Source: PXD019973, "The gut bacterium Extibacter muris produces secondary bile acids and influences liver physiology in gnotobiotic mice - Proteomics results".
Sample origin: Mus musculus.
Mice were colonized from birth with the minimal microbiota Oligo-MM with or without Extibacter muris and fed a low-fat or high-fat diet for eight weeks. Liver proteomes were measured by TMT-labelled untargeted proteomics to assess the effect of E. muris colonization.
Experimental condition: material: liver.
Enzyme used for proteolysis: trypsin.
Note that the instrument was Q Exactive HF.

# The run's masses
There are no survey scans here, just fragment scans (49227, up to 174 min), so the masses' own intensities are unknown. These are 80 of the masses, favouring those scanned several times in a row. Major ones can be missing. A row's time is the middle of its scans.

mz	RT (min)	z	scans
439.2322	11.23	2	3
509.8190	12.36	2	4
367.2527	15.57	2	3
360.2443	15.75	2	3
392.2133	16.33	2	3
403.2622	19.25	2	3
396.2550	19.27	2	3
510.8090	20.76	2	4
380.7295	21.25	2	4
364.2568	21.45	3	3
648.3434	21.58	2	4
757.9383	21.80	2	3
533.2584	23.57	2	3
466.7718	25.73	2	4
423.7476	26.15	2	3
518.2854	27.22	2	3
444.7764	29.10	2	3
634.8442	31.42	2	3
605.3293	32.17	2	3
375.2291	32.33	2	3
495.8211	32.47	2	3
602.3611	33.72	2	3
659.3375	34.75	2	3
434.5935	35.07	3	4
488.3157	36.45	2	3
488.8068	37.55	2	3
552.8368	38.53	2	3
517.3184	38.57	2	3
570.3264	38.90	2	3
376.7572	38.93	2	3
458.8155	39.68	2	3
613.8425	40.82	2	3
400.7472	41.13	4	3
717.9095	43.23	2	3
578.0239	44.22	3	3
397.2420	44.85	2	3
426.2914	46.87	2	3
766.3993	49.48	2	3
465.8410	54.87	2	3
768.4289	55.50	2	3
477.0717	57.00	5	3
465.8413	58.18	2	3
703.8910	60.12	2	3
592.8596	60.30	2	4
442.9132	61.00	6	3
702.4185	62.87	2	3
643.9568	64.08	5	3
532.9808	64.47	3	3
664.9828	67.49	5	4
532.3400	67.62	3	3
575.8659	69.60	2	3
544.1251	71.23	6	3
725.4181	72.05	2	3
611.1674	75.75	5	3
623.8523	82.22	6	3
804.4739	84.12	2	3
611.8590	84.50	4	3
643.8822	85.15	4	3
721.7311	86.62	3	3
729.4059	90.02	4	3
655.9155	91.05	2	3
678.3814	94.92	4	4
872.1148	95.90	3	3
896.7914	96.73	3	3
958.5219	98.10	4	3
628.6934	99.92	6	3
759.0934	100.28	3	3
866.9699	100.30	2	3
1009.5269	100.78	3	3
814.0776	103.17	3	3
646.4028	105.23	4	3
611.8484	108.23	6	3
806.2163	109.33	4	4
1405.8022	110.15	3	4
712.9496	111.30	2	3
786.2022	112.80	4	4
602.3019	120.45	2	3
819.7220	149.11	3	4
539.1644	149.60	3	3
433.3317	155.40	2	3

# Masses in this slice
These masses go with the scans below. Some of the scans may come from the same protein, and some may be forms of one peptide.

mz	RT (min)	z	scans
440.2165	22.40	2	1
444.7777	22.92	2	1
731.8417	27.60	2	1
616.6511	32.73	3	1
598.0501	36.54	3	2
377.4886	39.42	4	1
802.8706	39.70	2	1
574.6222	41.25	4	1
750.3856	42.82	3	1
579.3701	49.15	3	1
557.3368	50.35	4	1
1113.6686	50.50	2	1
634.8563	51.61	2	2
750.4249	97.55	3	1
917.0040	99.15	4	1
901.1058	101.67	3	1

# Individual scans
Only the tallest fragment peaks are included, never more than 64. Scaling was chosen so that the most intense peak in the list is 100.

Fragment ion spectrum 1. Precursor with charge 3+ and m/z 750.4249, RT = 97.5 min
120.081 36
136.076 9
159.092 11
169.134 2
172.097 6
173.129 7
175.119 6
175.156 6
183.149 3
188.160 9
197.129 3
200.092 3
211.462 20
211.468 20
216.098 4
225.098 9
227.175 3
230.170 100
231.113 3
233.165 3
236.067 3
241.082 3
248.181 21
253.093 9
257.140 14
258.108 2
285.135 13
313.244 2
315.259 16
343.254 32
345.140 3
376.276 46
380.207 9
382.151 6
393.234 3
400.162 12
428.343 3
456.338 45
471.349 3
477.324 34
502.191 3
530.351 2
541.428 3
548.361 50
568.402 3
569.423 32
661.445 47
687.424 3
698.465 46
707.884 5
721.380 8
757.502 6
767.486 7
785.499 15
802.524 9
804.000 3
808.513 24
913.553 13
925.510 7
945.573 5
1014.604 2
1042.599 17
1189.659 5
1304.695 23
Leading candidate: [+229.1629]-LLLESQEFDHFLATK[+229.1629] (0.99)
Annotation:
120.081 36 imm. F
136.076 9 unknown
159.092 11 unknown
169.134 2 unknown
172.097 6 unknown
173.129 7 unknown
175.119 6 unknown
175.156 6 unknown
183.149 3 unknown
188.160 9 unknown
197.129 3 unknown
200.092 3 unknown
211.462 20 unknown
211.468 20 unknown
216.098 4 int(SQ)
225.098 9 int(DH-CO)
227.175 3 int(LL)
230.170 100 intact tag
231.113 3 unknown
233.165 3 unknown
236.067 3 unknown
241.082 3 unknown
248.181 21 unknown
253.093 9 int(DH)
257.140 14 int(HF-CO)
258.108 2 int(QE)
285.135 13 int(HF)
313.244 2 unknown
315.259 16 a1
343.254 32 b1
345.140 3 int(ESQ)
376.276 46 y1
380.207 9 unknown
382.151 6 unknown
393.234 3 unknown
400.162 12 int(FDH)
428.343 3 a2
456.338 45 b2
471.349 3 unknown
477.324 34 y2
502.191 3 unknown
530.351 2 y3-H2O
541.428 3 a3
548.361 50 y3
568.402 3 unknown
569.423 32 b3
661.445 47 y4
687.424 3 unknown
698.465 46 b4
707.884 5 unknown
721.380 8 b10 2+
757.502 6 a5
767.486 7 b5-H2O
785.499 15 b5
802.524 9 unknown
804.000 3 unknown
808.513 24 y5
913.553 13 b6
925.510 7 unknown
945.573 5 y6
1014.604 2 a7
1042.599 17 b7
1189.659 5 b8
1304.695 23 b9

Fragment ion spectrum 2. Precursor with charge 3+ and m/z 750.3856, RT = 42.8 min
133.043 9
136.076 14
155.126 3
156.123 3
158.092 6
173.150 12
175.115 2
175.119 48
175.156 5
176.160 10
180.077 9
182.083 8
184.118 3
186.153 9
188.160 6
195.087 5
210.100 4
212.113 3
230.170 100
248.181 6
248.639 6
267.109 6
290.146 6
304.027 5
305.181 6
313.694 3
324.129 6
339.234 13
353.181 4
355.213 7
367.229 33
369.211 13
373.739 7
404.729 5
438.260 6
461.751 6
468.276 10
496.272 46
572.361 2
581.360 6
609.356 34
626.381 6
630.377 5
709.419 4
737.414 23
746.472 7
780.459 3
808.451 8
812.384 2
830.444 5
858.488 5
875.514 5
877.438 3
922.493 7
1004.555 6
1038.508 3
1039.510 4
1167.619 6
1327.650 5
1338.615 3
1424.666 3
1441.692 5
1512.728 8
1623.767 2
Leading candidate: [+229.1629]-HELQANC[+57.0215]YEEVK[+229.1629]DR (0.99)
Annotation:
133.043 9 imm. C(cam)
136.076 14 imm. Y
155.126 3 unknown
156.123 3 unknown
158.092 6 y1-NH3
173.150 12 unknown
175.115 2 unknown
175.119 48 y1
175.156 5 unknown
176.160 10 unknown
180.077 9 unknown
182.083 8 unknown
184.118 3 b1 2+
186.153 9 unknown
188.160 6 unknown
195.087 5 unknown
210.100 4 unknown
212.113 3 unknown
230.170 100 intact tag
248.181 6 unknown
248.639 6 b2 2+
267.109 6 unknown
290.146 6 y2
304.027 5 unknown
305.181 6 b3 2+
313.694 3 unknown
324.129 6 unknown
339.234 13 a1
353.181 4 unknown
355.213 7 unknown
367.229 33 b1
369.211 13 b4 2+
373.739 7 y4 2+
404.729 5 b5 2+
438.260 6 y5 2+
461.751 6 b6 2+
468.276 10 a2
496.272 46 b2
572.361 2 int(VK[+229.1629]D)
581.360 6 a3
609.356 34 b3
626.381 6 unknown
630.377 5 y3-NH3
709.419 4 a4
737.414 23 b4
746.472 7 y4
780.459 3 a5
808.451 8 b5
812.384 2 y11-NH3 2+
830.444 5 unknown
858.488 5 y5-NH3
875.514 5 y5
877.438 3 y12 2+
922.493 7 b6
1004.555 6 y6
1038.508 3 unknown
1039.510 4 unknown
1167.619 6 y7
1327.650 5 y8
1338.615 3 unknown
1424.666 3 y9-NH3
1441.692 5 y9
1512.728 8 y10
1623.767 2 y11-NH3

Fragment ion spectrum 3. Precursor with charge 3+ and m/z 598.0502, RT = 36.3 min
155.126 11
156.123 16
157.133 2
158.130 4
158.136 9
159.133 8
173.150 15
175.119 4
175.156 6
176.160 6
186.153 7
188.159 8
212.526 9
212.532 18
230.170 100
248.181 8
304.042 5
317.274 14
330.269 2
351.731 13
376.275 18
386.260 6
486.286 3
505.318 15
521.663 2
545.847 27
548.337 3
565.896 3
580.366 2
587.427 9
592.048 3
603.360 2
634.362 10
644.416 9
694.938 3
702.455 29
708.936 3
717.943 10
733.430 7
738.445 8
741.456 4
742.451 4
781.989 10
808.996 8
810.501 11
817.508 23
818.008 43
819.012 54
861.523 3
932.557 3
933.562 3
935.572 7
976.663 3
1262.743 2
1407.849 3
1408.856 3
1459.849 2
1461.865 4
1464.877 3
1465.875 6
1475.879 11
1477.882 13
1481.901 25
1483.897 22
Leading candidate: [+229.1629]-K[+229.1629]DK[+229.1629]VEEK[+229.1629] (0.99)
Annotation:
155.126 11 unknown
156.123 16 unknown
157.133 2 unknown
158.130 4 unknown
158.136 9 unknown
159.133 8 unknown
173.150 15 unknown
175.119 4 unknown
175.156 6 unknown
176.160 6 unknown
186.153 7 unknown
188.159 8 unknown
212.526 9 unknown
212.532 18 unknown
230.170 100 intact tag
248.181 8 unknown
304.042 5 unknown
317.274 14 unknown
330.269 2 unknown
351.731 13 b2 2+
376.275 18 y1
386.260 6 unknown
486.286 3 unknown
505.318 15 y2
521.663 2 unknown
545.847 27 y5 2+
548.337 3 unknown
565.896 3 unknown
580.366 2 unknown
587.427 9 b1
592.048 3 parent-H2O 3+
603.360 2 y6 2+
634.362 10 y3
644.416 9 b5 2+
694.938 3 unknown
702.455 29 b2
708.936 3 b6 2+
717.943 10 unknown
733.430 7 y4
738.445 8 unknown
741.456 4 unknown
742.451 4 unknown
781.989 10 unknown
808.996 8 unknown
810.501 11 unknown
817.508 23 unknown
818.008 43 unknown
819.012 54 unknown
861.523 3 unknown
932.557 3 unknown
933.562 3 unknown
935.572 7 unknown
976.663 3 unknown
1262.743 2 unknown
1407.849 3 unknown
1408.856 3 unknown
1459.849 2 unknown
1461.865 4 unknown
1464.877 3 unknown
1465.875 6 unknown
1475.879 11 unknown
1477.882 13 unknown
1481.901 25 unknown
1483.897 22 unknown

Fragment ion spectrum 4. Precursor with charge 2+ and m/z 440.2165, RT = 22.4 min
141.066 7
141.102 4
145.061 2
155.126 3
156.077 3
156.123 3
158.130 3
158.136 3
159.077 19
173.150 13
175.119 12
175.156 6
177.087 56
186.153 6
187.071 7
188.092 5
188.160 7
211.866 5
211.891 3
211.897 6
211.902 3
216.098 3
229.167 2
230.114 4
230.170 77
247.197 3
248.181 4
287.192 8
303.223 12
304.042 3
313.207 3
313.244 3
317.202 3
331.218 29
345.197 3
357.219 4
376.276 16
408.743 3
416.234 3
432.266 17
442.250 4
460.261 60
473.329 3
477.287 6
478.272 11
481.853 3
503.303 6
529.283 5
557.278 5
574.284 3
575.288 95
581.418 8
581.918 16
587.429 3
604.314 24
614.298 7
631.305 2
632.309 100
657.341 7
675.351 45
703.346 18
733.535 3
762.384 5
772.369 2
Leading candidate: [+229.1629]-TEN[+0.9840]GASA (0.95)
Annotation:
141.066 7 unknown
141.102 4 unknown
145.061 2 unknown
155.126 3 unknown
156.077 3 unknown
156.123 3 unknown
158.130 3 unknown
158.136 3 unknown
159.077 19 y2-H2O
173.150 13 unknown
175.119 12 unknown
175.156 6 unknown
177.087 56 y2
186.153 6 unknown
187.071 7 unknown
188.092 5 unknown
188.160 7 unknown
211.866 5 unknown
211.891 3 unknown
211.897 6 unknown
211.902 3 unknown
216.098 3 int(GAS)
229.167 2 unknown
230.114 4 y3-H2O
230.170 77 intact tag
247.197 3 unknown
248.181 4 unknown
287.192 8 unknown
303.223 12 a1
304.042 3 unknown
313.207 3 unknown
313.244 3 unknown
317.202 3 unknown
331.218 29 b1
345.197 3 unknown
357.219 4 unknown
376.276 16 unknown
408.743 3 unknown
416.234 3 unknown
432.266 17 a2
442.250 4 b2-H2O
460.261 60 b2
473.329 3 unknown
477.287 6 unknown
478.272 11 unknown
481.853 3 unknown
503.303 6 unknown
529.283 5 unknown
557.278 5 b3-H2O
574.284 3 unknown
575.288 95 b3
581.418 8 unknown
581.918 16 unknown
587.429 3 unknown
604.314 24 a4
614.298 7 b4-H2O
631.305 2 unknown
632.309 100 b4
657.341 7 unknown
675.351 45 a5
703.346 18 b5
733.535 3 unknown
762.384 5 unknown
772.369 2 b6-H2O

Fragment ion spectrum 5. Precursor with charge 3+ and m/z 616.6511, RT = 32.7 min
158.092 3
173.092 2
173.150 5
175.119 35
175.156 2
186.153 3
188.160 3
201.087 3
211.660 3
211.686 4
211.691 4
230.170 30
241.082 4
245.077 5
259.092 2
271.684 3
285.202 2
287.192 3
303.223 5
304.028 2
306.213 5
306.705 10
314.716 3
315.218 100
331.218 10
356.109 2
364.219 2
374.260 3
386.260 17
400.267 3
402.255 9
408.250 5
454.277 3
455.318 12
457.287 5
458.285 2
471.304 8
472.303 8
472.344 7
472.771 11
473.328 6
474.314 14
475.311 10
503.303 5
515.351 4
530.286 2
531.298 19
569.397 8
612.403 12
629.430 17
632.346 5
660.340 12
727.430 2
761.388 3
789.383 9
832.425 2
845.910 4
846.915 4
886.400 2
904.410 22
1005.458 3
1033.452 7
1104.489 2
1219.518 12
Leading candidate: [+229.1629]-TAEEEDEADPK[+229.1629]R (0.99)
Annotation:
158.092 3 y1-NH3
173.092 2 int(AE-CO)
173.150 5 unknown
175.119 35 y1
175.156 2 unknown
186.153 3 unknown
188.160 3 unknown
201.087 3 int(AE)
211.660 3 unknown
211.686 4 unknown
211.691 4 unknown
230.170 30 intact tag
241.082 4 int(EE-H2O)
245.077 5 int(ED)
259.092 2 int(EE)
271.684 3 unknown
285.202 2 unknown
287.192 3 unknown
303.223 5 a1
304.028 2 unknown
306.213 5 unknown
306.705 10 y3-NH3 2+
314.716 3 unknown
315.218 100 y3 2+
331.218 10 b1
356.109 2 unknown
364.219 2 y4-NH3 2+
374.260 3 a2
386.260 17 unknown
400.267 3 unknown
402.255 9 b2
408.250 5 y5 2+
454.277 3 unknown
455.318 12 int(PK[+229.1629])
457.287 5 unknown
458.285 2 unknown
471.304 8 unknown
472.303 8 unknown
472.344 7 unknown
472.771 11 y6 2+
473.328 6 unknown
474.314 14 unknown
475.311 10 unknown
503.303 5 a3
515.351 4 y2-NH3
530.286 2 y7 2+
531.298 19 b3
569.397 8 unknown
612.403 12 y3-NH3
629.430 17 y3
632.346 5 a4
660.340 12 b4
727.430 2 y4-NH3
761.388 3 a5
789.383 9 b5
832.425 2 unknown
845.910 4 unknown
846.915 4 unknown
886.400 2 b6-H2O
904.410 22 b6
1005.458 3 a7
1033.452 7 b7
1104.489 2 b8
1219.518 12 b9

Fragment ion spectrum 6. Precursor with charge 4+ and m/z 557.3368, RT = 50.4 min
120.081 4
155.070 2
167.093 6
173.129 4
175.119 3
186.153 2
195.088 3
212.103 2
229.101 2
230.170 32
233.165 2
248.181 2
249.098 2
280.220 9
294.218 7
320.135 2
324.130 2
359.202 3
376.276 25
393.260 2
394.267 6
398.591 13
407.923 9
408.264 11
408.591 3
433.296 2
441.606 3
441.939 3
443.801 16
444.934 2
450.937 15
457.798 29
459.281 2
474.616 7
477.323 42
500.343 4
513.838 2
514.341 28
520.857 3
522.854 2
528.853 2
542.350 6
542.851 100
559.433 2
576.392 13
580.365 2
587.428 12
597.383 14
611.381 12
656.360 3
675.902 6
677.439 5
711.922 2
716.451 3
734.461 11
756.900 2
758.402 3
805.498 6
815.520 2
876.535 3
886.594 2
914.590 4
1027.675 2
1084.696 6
Leading candidate: [+229.1629]-K[+229.1629]PMVLGHEAAGTVTK[+229.1629] (0.99)
Annotation:
120.081 4 unknown
155.070 2 unknown
167.093 6 int(GH-CO)
173.129 4 unknown
175.119 3 unknown
186.153 2 unknown
195.088 3 int(GH)
212.103 2 unknown
229.101 2 int(PM)
230.170 32 intact tag
233.165 2 unknown
248.181 2 unknown
249.098 2 unknown
280.220 9 unknown
294.218 7 b1 2+
320.135 2 unknown
324.130 2 int(GHE)
359.202 3 unknown
376.276 25 y1
393.260 2 unknown
394.267 6 unknown
398.591 13 unknown
407.923 9 b7 3+
408.264 11 b3 2+
408.591 3 unknown
433.296 2 unknown
441.606 3 unknown
441.939 3 unknown
443.801 16 unknown
444.934 2 unknown
450.937 15 b8 3+
457.798 29 b4 2+
459.281 2 unknown
474.616 7 b9 3+
477.323 42 y2
500.343 4 unknown
513.838 2 unknown
514.341 28 b5 2+
520.857 3 unknown
522.854 2 unknown
528.853 2 unknown
542.350 6 unknown
542.851 100 b6 2+
559.433 2 a1
576.392 13 y3
580.365 2 unknown
587.428 12 b1
597.383 14 unknown
611.381 12 b7 2+
656.360 3 unknown
675.902 6 b8 2+
677.439 5 y4
711.922 2 unknown
716.451 3 y5-H2O
734.461 11 y5
756.900 2 unknown
758.402 3 unknown
805.498 6 y6
815.520 2 b3
876.535 3 y7
886.594 2 a4
914.590 4 b4
1027.675 2 b5
1084.696 6 b6

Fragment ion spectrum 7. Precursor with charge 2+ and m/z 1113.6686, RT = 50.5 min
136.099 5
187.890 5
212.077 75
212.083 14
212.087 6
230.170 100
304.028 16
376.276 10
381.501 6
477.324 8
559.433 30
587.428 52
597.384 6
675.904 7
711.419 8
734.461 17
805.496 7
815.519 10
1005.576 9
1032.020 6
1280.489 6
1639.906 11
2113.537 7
The same neutral mass as scan 6, at another charge and at about the same time. The peaks in common include scan 6's b1, b3, b8 2+, y1, y2, y5 and y6.
Leading candidate: [+229.1629]-K[+229.1629]PMVLGHEAAGTVTK[+229.1629] (0.99)
Annotation:
136.099 5 unknown
187.890 5 unknown
212.077 75 unknown
212.083 14 unknown
212.087 6 unknown
230.170 100 intact tag
304.028 16 unknown
376.276 10 y1
381.501 6 unknown
477.324 8 y2
559.433 30 a1
587.428 52 b1
597.384 6 unknown
675.904 7 b8 2+
711.419 8 b9 2+
734.461 17 y5
805.496 7 y6
815.519 10 b3
1005.576 9 y8
1032.020 6 unknown
1280.489 6 unknown
1639.906 11 y14
2113.537 7 unknown

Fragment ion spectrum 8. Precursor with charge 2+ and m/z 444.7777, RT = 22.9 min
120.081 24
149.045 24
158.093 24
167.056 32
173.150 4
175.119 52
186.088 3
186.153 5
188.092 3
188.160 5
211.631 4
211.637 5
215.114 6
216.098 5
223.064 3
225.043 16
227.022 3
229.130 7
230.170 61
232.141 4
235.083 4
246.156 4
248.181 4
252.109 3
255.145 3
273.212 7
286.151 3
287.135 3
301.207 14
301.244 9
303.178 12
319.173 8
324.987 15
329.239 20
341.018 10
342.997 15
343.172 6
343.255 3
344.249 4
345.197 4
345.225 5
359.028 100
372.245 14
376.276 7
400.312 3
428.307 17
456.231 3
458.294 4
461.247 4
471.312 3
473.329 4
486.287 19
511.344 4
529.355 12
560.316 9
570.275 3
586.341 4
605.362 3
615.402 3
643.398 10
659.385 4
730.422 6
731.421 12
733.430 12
Leading candidate: [+229.1629]-VLSGGAR (0.95)
Annotation:
120.081 24 unknown
149.045 24 unknown
158.093 24 y1-NH3
167.056 32 unknown
173.150 4 unknown
175.119 52 y1
186.088 3 int(GGA)
186.153 5 unknown
188.092 3 unknown
188.160 5 unknown
211.631 4 unknown
211.637 5 unknown
215.114 6 y5-H2O 2+
216.098 5 unknown
223.064 3 unknown
225.043 16 unknown
227.022 3 unknown
229.130 7 y2-NH3
230.170 61 intact tag
232.141 4 unknown
235.083 4 unknown
246.156 4 y2
248.181 4 unknown
252.109 3 unknown
255.145 3 unknown
273.212 7 unknown
286.151 3 y3-NH3
287.135 3 unknown
301.207 14 unknown
301.244 9 a1
303.178 12 y3
319.173 8 unknown
324.987 15 unknown
329.239 20 b1
341.018 10 unknown
342.997 15 unknown
343.172 6 y4-NH3
343.255 3 unknown
344.249 4 unknown
345.197 4 unknown
345.225 5 unknown
359.028 100 unknown
372.245 14 unknown
376.276 7 unknown
400.312 3 unknown
428.307 17 unknown
456.231 3 unknown
458.294 4 unknown
461.247 4 unknown
471.312 3 unknown
473.329 4 unknown
486.287 19 unknown
511.344 4 b3-H2O
529.355 12 b3
560.316 9 y6
570.275 3 unknown
586.341 4 unknown
605.362 3 unknown
615.402 3 a5
643.398 10 b5
659.385 4 unknown
730.422 6 unknown
731.421 12 unknown
733.430 12 unknown

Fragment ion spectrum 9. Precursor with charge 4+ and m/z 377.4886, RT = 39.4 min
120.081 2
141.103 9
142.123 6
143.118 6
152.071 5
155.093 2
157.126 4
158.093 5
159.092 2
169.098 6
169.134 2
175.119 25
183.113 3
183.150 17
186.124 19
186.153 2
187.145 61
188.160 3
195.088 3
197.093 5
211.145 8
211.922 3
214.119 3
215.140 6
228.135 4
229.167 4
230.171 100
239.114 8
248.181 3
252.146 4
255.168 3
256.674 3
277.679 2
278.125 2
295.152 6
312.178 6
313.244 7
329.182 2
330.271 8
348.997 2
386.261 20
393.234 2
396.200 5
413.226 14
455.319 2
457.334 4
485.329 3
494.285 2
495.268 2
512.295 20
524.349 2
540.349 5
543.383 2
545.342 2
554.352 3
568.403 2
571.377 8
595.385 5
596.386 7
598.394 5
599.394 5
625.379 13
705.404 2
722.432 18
Leading candidate: TLNVK[+229.1629]PLVTHR (0.99)
Annotation:
120.081 2 unknown
141.103 9 unknown
142.123 6 unknown
143.118 6 unknown
152.071 5 unknown
155.093 2 unknown
157.126 4 unknown
158.093 5 y1-NH3
159.092 2 unknown
169.098 6 unknown
169.134 2 unknown
175.119 25 y1
183.113 3 unknown
183.150 17 unknown
186.124 19 unknown
186.153 2 unknown
187.145 61 a2
188.160 3 unknown
195.088 3 unknown
197.093 5 unknown
211.145 8 unknown
211.922 3 unknown
214.119 3 unknown
215.140 6 b2
228.135 4 unknown
229.167 4 unknown
230.171 100 intact tag
239.114 8 unknown
248.181 3 unknown
252.146 4 unknown
255.168 3 unknown
256.674 3 unknown
277.679 2 unknown
278.125 2 unknown
295.152 6 y2-NH3
312.178 6 y2
313.244 7 unknown
329.182 2 b3
330.271 8 unknown
348.997 2 unknown
386.261 20 unknown
393.234 2 unknown
396.200 5 y3-NH3
413.226 14 y3
455.319 2 unknown
457.334 4 unknown
485.329 3 unknown
494.285 2 y4-H2O
495.268 2 y4-NH3
512.295 20 y4
524.349 2 unknown
540.349 5 y7 2+
543.383 2 unknown
545.342 2 unknown
554.352 3 unknown
568.403 2 int(K[+229.1629]PL)
571.377 8 int(NVK[+229.1629])
595.385 5 unknown
596.386 7 unknown
598.394 5 unknown
599.394 5 unknown
625.379 13 y5
705.404 2 y6-NH3
722.432 18 y6

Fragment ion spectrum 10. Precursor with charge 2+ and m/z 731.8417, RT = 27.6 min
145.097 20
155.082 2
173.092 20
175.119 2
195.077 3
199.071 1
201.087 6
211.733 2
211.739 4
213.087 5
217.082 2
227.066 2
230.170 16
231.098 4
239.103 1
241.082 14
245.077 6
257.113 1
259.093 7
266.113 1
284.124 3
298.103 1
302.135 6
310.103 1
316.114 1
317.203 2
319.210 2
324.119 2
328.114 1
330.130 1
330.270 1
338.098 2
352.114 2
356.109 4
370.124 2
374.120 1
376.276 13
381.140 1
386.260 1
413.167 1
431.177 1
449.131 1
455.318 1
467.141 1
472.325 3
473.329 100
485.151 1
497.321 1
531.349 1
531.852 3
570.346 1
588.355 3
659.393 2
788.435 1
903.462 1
Leading candidate: TAEEEDEADPK[+229.1629] (0.99)
Annotation:
145.097 20 a2
155.082 2 b2-H2O
173.092 20 b2
175.119 2 unknown
195.077 3 unknown
199.071 1 unknown
201.087 6 int(AE)
211.733 2 unknown
211.739 4 unknown
213.087 5 int(DP)
217.082 2 int(ED-CO)
227.066 2 int(ED-H2O)
230.170 16 intact tag
231.098 4 int(EE-CO)
239.103 1 unknown
241.082 14 int(EE-H2O)
245.077 6 int(ED)
257.113 1 unknown
259.093 7 int(EE)
266.113 1 unknown
284.124 3 b3-H2O
298.103 1 int(DEA-H2O)
302.135 6 b3
310.103 1 unknown
316.114 1 int(DEA)
317.203 2 unknown
319.210 2 unknown
324.119 2 unknown
328.114 1 unknown
330.130 1 int(AEE)
330.270 1 unknown
338.098 2 unknown
352.114 2 unknown
356.109 4 int(EED-H2O)
370.124 2 unknown
374.120 1 int(EED)
376.276 13 y1
381.140 1 unknown
386.260 1 unknown
413.167 1 b4-H2O
431.177 1 b4
449.131 1 unknown
455.318 1 y2-H2O
467.141 1 unknown
472.325 3 unknown
473.329 100 y2
485.151 1 unknown
497.321 1 unknown
531.349 1 unknown
531.852 3 unknown
570.346 1 y3-H2O
588.355 3 y3
659.393 2 y4
788.435 1 y5
903.462 1 y6

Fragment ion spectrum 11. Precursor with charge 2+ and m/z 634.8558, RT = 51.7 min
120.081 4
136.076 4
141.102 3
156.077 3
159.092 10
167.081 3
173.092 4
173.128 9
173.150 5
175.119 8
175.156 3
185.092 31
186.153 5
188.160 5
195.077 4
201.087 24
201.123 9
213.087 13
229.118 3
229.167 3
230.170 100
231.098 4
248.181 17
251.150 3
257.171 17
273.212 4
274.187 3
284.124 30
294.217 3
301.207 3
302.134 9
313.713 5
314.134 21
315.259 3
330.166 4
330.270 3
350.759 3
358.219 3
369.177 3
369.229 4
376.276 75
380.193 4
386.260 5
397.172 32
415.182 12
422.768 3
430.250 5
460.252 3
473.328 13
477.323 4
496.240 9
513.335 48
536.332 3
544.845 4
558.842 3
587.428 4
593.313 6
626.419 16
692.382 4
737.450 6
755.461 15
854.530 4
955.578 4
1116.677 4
Leading candidate: [+42.0106]-AAETVELHK[+229.1629] (0.99)
Annotation:
120.081 4 unknown
136.076 4 unknown
141.102 3 unknown
156.077 3 unknown
159.092 10 unknown
167.081 3 b2-H2O
173.092 4 int(AE-CO)
173.128 9 int(TV-CO)
173.150 5 unknown
175.119 8 unknown
175.156 3 unknown
185.092 31 b2
186.153 5 unknown
188.160 5 unknown
195.077 4 unknown
201.087 24 int(AE)
201.123 9 int(TV)
213.087 13 int(ET-H2O)
229.118 3 int(VE)
229.167 3 unknown
230.170 100 intact tag
231.098 4 int(ET)
248.181 17 unknown
251.150 3 int(LH)
257.171 17 unknown
273.212 4 unknown
274.187 3 unknown
284.124 30 int(AET-H2O)
294.217 3 unknown
301.207 3 unknown
302.134 9 int(AET)
313.713 5 unknown
314.134 21 b3
315.259 3 unknown
330.166 4 int(ETV)
330.270 3 unknown
350.759 3 unknown
358.219 3 unknown
369.177 3 unknown
369.229 4 y4-H2O 2+
376.276 75 y1
380.193 4 int(ELH)
386.260 5 unknown
397.172 32 b4-H2O
415.182 12 b4
422.768 3 unknown
430.250 5 unknown
460.252 3 unknown
473.328 13 unknown
477.323 4 unknown
496.240 9 b5-H2O
513.335 48 y2
536.332 3 unknown
544.845 4 unknown
558.842 3 unknown
587.428 4 unknown
593.313 6 unknown
626.419 16 y3
692.382 4 unknown
737.450 6 y4-H2O
755.461 15 y4
854.530 4 y5
955.578 4 y6
1116.677 4 unknown

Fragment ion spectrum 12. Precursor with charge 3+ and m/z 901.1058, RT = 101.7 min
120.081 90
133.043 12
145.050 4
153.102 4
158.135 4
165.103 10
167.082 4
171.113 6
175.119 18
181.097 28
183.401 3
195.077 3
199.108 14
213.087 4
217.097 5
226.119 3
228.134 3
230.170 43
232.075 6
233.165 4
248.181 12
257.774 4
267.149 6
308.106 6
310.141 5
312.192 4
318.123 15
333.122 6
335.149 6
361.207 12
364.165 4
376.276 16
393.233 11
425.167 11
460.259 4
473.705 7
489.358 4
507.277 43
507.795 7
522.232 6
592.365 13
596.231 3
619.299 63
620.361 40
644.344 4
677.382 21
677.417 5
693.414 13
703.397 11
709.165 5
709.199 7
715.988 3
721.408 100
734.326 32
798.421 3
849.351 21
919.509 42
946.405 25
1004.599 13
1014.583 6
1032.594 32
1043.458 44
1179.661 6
Leading candidate: [+229.1629]-YNLTPTIFFC[+57.0215]ATPPDDGNLC[+57.0215]R (0.99)
Annotation:
120.081 90 imm. F
133.043 12 imm. C(cam)
145.050 4 unknown
153.102 4 unknown
158.135 4 unknown
165.103 10 unknown
167.082 4 unknown
171.113 6 int(TP-CO)
175.119 18 y1
181.097 28 int(TP-H2O)
183.401 3 unknown
195.077 3 unknown
199.108 14 int(TP)
213.087 4 int(PD)
217.097 5 unknown
226.119 3 unknown
228.134 3 int(NL)
230.170 43 intact tag
232.075 6 int(C[+57.0215]A)
233.165 4 unknown
248.181 12 unknown
257.774 4 unknown
267.149 6 unknown
308.106 6 int(FC[+57.0215])
310.141 5 int(PPD)
312.192 4 int(LTP)
318.123 15 y2-NH3
333.122 6 int(C[+57.0215]AT)
335.149 6 y2
361.207 12 unknown
364.165 4 unknown
376.276 16 unknown
393.233 11 b1
425.167 11 int(PPDD)
460.259 4 unknown
473.705 7 y8 2+
489.358 4 unknown
507.277 43 b2
507.795 7 unknown
522.232 6 y9 2+
592.365 13 a3
596.231 3 int(PPDDGN)
619.299 63 y5
620.361 40 b3
644.344 4 unknown
677.382 21 unknown
677.417 5 unknown
693.414 13 a4
703.397 11 b4-H2O
709.165 5 unknown
709.199 7 unknown
715.988 3 unknown
721.408 100 b4
734.326 32 y6
798.421 3 unknown
849.351 21 y7
919.509 42 b6
946.405 25 y8
1004.599 13 a7
1014.583 6 b7-H2O
1032.594 32 b7
1043.458 44 y9
1179.661 6 b8

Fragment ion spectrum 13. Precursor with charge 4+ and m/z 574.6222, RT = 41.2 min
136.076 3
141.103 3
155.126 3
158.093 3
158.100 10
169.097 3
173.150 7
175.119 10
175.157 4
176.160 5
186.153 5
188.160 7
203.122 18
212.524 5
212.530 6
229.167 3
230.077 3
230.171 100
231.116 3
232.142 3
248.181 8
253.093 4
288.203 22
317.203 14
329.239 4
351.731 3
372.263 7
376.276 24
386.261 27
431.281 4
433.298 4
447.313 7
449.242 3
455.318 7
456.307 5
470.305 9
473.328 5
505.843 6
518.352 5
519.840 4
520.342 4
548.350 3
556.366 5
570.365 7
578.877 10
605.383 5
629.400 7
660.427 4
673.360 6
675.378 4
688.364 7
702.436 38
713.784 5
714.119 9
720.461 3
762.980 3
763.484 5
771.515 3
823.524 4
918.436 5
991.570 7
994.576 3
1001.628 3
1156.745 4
Leading candidate: [+229.1629]-SPK[+229.1629]PAVTPK[+229.1629]PSAAK[+229.1629] (0.99)
Annotation:
136.076 3 unknown
141.103 3 unknown
155.126 3 unknown
158.093 3 unknown
158.100 10 unknown
169.097 3 unknown
173.150 7 unknown
175.119 10 unknown
175.157 4 unknown
176.160 5 unknown
186.153 5 unknown
188.160 7 unknown
203.122 18 unknown
212.524 5 unknown
212.530 6 unknown
229.167 3 unknown
230.077 3 unknown
230.171 100 intact tag
231.116 3 unknown
232.142 3 unknown
248.181 8 unknown
253.093 4 unknown
288.203 22 unknown
317.203 14 b1
329.239 4 unknown
351.731 3 unknown
372.263 7 unknown
376.276 24 y1
386.261 27 b3 2+
431.281 4 unknown
433.298 4 unknown
447.313 7 y2
449.242 3 unknown
455.318 7 unknown
456.307 5 unknown
470.305 9 b5 2+
473.328 5 unknown
505.843 6 unknown
518.352 5 y3
519.840 4 b6 2+
520.342 4 b6 2+ iso1
548.350 3 unknown
556.366 5 int(TPK[+229.1629])
570.365 7 b7 2+
578.877 10 y7 2+
605.383 5 y4
629.400 7 y8 2+
660.427 4 y13 3+
673.360 6 unknown
675.378 4 unknown
688.364 7 unknown
702.436 38 y5
713.784 5 unknown
714.119 9 unknown
720.461 3 unknown
762.980 3 y11 2+
763.484 5 y11 2+ iso1
771.515 3 b3
823.524 4 int(PK[+229.1629]PAVT)
918.436 5 unknown
991.570 7 unknown
994.576 3 unknown
1001.628 3 unknown
1156.745 4 y7

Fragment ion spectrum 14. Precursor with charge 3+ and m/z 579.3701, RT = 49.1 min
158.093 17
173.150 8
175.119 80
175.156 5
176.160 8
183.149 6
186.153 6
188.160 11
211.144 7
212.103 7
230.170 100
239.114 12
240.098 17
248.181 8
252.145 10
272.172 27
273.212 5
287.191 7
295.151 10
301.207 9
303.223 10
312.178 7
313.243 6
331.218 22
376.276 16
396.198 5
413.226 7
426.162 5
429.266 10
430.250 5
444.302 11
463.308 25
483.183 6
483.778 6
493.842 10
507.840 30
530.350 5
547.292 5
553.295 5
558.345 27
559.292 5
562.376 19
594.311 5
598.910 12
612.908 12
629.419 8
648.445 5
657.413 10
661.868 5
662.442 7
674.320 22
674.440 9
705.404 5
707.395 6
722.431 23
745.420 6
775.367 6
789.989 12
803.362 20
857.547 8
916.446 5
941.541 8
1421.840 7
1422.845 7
Compared with scan 9, the neutral mass is about 229.16 Da heavier. Shared peaks include that scan's y1, y2, y3 and y6. Moved by the same mass: that scan's b2 to 444.302, b3 to 558.345.
Leading candidate: [+229.1629]-TLNVK[+229.1629]PLVTHR (0.99)
Annotation:
158.093 17 y1-NH3
173.150 8 unknown
175.119 80 y1
175.156 5 unknown
176.160 8 unknown
183.149 6 unknown
186.153 6 unknown
188.160 11 unknown
211.144 7 unknown
212.103 7 unknown
230.170 100 intact tag
239.114 12 unknown
240.098 17 unknown
248.181 8 unknown
252.145 10 unknown
272.172 27 unknown
273.212 5 unknown
287.191 7 unknown
295.151 10 y2-NH3
301.207 9 unknown
303.223 10 a1
312.178 7 y2
313.243 6 unknown
331.218 22 b1
376.276 16 unknown
396.198 5 y3-NH3
413.226 7 y3
426.162 5 unknown
429.266 10 unknown
430.250 5 unknown
444.302 11 b2
463.308 25 unknown
483.183 6 unknown
483.778 6 unknown
493.842 10 unknown
507.840 30 b5 2+
530.350 5 a3
547.292 5 unknown
553.295 5 unknown
558.345 27 b3
559.292 5 unknown
562.376 19 unknown
594.311 5 unknown
598.910 12 unknown
612.908 12 b7 2+
629.419 8 a4
648.445 5 unknown
657.413 10 b4
661.868 5 unknown
662.442 7 b8 2+
674.320 22 unknown
674.440 9 unknown
705.404 5 y6-NH3
707.395 6 unknown
722.431 23 y6
745.420 6 unknown
775.367 6 unknown
789.989 12 unknown
803.362 20 unknown
857.547 8 unknown
916.446 5 unknown
941.541 8 unknown
1421.840 7 unknown
1422.845 7 unknown

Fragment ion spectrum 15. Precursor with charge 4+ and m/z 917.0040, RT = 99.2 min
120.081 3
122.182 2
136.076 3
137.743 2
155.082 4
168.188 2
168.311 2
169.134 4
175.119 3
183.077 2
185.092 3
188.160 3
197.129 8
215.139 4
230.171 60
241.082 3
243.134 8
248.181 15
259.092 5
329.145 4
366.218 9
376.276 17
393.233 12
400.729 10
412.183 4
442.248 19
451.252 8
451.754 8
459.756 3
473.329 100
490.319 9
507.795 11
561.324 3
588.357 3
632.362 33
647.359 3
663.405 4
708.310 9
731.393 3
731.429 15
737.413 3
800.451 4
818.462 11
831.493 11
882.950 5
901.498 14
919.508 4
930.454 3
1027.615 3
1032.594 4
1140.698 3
Leading candidate: [+229.1629]-YPAAVSTLEEMAPGTAFK[+229.1629]PVIGDSSVDPK[+229.1629] (0.90)
Annotation:
120.081 3 imm. F
122.182 2 unknown
136.076 3 imm. Y
137.743 2 unknown
155.082 4 int(PG)
168.188 2 unknown
168.311 2 unknown
169.134 4 int(PV-CO)
175.119 3 unknown
183.077 2 unknown
185.092 3 unknown
188.160 3 unknown
197.129 8 int(PV)
215.139 4 int(TL)
230.171 60 intact tag
241.082 3 int(EE-H2O)
243.134 8 int(LE)
248.181 15 unknown
259.092 5 int(EE)
329.145 4 unknown
366.218 9 unknown
376.276 17 y1
393.233 12 b1
400.729 10 unknown
412.183 4 unknown
442.248 19 unknown
451.252 8 unknown
451.754 8 unknown
459.756 3 unknown
473.329 100 y2
490.319 9 unknown
507.795 11 unknown
561.324 3 b3
588.357 3 y3
632.362 33 b4
647.359 3 unknown
663.405 4 unknown
708.310 9 unknown
731.393 3 unknown
731.429 15 b5
737.413 3 unknown
800.451 4 b6-H2O
818.462 11 b6
831.493 11 int(PGTAFK[+229.1629])
882.950 5 unknown
901.498 14 b7-H2O
919.508 4 b7
930.454 3 unknown
1027.615 3 unknown
1032.594 4 b8
1140.698 3 unknown

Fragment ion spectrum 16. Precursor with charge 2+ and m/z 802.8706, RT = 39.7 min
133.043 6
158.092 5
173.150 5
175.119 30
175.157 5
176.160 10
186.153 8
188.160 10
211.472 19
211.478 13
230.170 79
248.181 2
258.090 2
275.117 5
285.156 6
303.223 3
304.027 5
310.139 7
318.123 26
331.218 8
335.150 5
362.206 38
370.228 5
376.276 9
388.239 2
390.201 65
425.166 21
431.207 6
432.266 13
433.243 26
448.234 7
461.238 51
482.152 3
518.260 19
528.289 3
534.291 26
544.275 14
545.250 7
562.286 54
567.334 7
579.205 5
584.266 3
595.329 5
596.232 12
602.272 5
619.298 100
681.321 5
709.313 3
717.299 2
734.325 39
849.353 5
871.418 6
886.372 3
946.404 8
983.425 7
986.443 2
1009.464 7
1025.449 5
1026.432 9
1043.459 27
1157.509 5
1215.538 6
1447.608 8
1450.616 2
Against scan 12, this peptide measures about 1096.57 Da lighter. Shared peaks include scan 12's y1, y2, y5, y6, y7 and y8.
Leading candidate: [+229.1629]-C[+57.0215]ATPPDDGNLC[+57.0215]R (0.99)
Annotation:
133.043 6 imm. C(cam)
158.092 5 y1-NH3
173.150 5 unknown
175.119 30 y1
175.157 5 unknown
176.160 10 unknown
186.153 8 unknown
188.160 10 unknown
211.472 19 unknown
211.478 13 unknown
230.170 79 intact tag
248.181 2 unknown
258.090 2 unknown
275.117 5 unknown
285.156 6 int(GNL)
303.223 3 unknown
304.027 5 unknown
310.139 7 int(PPD)
318.123 26 y2-NH3
331.218 8 unknown
335.150 5 y2
362.206 38 a1
370.228 5 unknown
376.276 9 unknown
388.239 2 unknown
390.201 65 b1
425.166 21 int(PPDD)
431.207 6 y3-NH3
432.266 13 unknown
433.243 26 a2
448.234 7 y3
461.238 51 b2
482.152 3 unknown
518.260 19 unknown
528.289 3 unknown
534.291 26 a3
544.275 14 b3-H2O
545.250 7 y4-NH3
562.286 54 b3
567.334 7 unknown
579.205 5 unknown
584.266 3 unknown
595.329 5 unknown
596.232 12 int(PPDDGN)
602.272 5 y5-NH3
619.298 100 y5
681.321 5 unknown
709.313 3 unknown
717.299 2 y6-NH3
734.325 39 y6
849.353 5 y7
871.418 6 b6
886.372 3 unknown
946.404 8 y8
983.425 7 unknown
986.443 2 b7
1009.464 7 unknown
1025.449 5 b8-H2O
1026.432 9 y9-NH3
1043.459 27 b8
1157.509 5 b9
1215.538 6 y11
1447.608 8 unknown
1450.616 2 unknown

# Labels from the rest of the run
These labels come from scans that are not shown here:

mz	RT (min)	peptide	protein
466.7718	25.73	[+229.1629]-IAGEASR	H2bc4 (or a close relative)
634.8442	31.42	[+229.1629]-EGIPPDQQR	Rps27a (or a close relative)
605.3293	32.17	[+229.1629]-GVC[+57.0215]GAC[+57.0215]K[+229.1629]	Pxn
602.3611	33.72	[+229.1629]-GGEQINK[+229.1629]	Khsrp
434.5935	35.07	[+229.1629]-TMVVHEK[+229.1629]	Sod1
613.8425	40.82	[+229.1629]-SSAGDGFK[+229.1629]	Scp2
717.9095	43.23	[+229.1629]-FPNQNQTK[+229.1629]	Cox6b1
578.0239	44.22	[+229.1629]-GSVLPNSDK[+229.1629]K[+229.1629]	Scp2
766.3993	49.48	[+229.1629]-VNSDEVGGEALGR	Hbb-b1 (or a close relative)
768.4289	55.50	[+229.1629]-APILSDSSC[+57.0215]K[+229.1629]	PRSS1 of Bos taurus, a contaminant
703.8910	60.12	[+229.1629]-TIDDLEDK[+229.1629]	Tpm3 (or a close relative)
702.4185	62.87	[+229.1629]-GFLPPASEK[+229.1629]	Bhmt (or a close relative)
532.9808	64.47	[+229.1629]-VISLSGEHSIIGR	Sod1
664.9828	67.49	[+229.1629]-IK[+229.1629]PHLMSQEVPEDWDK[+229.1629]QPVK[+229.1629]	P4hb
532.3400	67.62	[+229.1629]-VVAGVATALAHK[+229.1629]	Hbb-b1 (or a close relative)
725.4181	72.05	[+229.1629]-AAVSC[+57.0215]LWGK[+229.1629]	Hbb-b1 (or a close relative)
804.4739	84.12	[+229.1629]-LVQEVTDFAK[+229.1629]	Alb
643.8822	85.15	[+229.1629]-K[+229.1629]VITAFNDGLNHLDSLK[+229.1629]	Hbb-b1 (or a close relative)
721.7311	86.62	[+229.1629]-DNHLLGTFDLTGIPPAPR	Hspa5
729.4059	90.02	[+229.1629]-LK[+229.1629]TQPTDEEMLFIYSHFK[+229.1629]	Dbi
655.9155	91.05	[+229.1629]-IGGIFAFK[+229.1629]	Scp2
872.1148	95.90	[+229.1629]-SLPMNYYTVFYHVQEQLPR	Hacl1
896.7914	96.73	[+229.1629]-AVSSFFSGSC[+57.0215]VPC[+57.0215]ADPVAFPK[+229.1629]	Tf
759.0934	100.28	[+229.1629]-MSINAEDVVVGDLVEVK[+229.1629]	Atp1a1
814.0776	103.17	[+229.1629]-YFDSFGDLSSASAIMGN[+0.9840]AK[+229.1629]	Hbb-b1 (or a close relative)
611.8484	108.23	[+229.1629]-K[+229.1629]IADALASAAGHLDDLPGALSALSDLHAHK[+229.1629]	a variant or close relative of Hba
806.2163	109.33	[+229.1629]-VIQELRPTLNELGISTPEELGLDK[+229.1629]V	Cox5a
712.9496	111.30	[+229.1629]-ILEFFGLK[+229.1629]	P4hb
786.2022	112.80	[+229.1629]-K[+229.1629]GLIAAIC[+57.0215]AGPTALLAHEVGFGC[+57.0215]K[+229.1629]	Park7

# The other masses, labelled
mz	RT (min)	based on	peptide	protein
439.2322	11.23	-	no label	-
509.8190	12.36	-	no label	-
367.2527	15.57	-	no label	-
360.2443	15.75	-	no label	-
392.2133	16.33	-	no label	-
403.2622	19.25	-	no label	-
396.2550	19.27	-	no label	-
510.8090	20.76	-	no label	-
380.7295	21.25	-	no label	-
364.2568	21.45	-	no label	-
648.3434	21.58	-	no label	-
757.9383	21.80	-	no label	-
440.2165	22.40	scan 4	[+229.1629]-TEN[+0.9840]GASA	Ptms
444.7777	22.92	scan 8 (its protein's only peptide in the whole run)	[+229.1629]-VLSGGAR	Dlst (rests on one peptide)
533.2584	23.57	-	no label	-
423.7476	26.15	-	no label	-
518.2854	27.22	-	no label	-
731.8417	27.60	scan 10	TAEEEDEADPK[+229.1629]	Ptms
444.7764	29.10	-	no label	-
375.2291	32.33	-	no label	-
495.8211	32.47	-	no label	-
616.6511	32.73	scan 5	[+229.1629]-TAEEEDEADPK[+229.1629]R	Ptms
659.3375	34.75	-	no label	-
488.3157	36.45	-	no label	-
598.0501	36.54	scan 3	[+229.1629]-K[+229.1629]DK[+229.1629]VEEK[+229.1629]	Ptms
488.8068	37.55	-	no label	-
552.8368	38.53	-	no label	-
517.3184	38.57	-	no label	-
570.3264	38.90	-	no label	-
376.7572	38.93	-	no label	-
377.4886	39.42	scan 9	TLNVK[+229.1629]PLVTHR	Sord
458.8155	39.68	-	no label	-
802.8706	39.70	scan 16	[+229.1629]-C[+57.0215]ATPPDDGNLC[+57.0215]R	Sord
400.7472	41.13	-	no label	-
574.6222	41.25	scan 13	[+229.1629]-SPK[+229.1629]PAVTPK[+229.1629]PSAAK[+229.1629]	Nolc1
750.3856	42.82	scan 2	[+229.1629]-HELQANC[+57.0215]YEEVK[+229.1629]DR	Cfl1
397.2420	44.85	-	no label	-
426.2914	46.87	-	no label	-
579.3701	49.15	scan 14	[+229.1629]-TLNVK[+229.1629]PLVTHR	Sord
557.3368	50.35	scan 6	[+229.1629]-K[+229.1629]PMVLGHEAAGTVTK[+229.1629]	Sord
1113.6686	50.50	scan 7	[+229.1629]-K[+229.1629]PMVLGHEAAGTVTK[+229.1629]	Sord
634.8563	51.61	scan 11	[+42.0106]-AAETVELHK[+229.1629]	Sarnp
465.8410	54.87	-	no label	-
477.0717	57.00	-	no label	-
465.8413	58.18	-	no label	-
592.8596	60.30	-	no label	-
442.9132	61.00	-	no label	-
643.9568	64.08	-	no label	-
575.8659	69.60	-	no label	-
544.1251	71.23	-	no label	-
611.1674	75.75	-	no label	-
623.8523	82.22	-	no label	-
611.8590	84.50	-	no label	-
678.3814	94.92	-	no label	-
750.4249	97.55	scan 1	[+229.1629]-LLLESQEFDHFLATK[+229.1629]	Dhtkd1
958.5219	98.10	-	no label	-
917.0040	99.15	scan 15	[+229.1629]-YPAAVSTLEEMAPGTAFK[+229.1629]PVIGDSSVDPK[+229.1629]	Dhtkd1
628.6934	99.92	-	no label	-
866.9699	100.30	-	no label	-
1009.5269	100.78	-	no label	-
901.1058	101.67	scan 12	[+229.1629]-YNLTPTIFFC[+57.0215]ATPPDDGNLC[+57.0215]R	Sord
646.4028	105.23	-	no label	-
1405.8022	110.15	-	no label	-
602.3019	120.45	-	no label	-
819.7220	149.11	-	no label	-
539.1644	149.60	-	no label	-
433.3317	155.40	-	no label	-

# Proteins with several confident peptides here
- Scans 1 and 15: 2 peptides of 2-oxoadipate dehydrogenase complex component E1 (Dhtkd1, A2ATU0). These scans cover residues 170-184 and 773-801 of its 921 residues.
- Scans 3, 4, 5 and 10: 4 peptides of Ptms protein (Ptms, Q66JR8). These scans cover residues 130-136, 191-202 and 205-211 of its 211 residues.
- Scans 6, 7, 9, 12, 14 and 16: 4 peptides of Sorbitol dehydrogenase (Sord, Q64442). These scans cover residues 64-78, 111-131 and 315-325 of its 357 residues.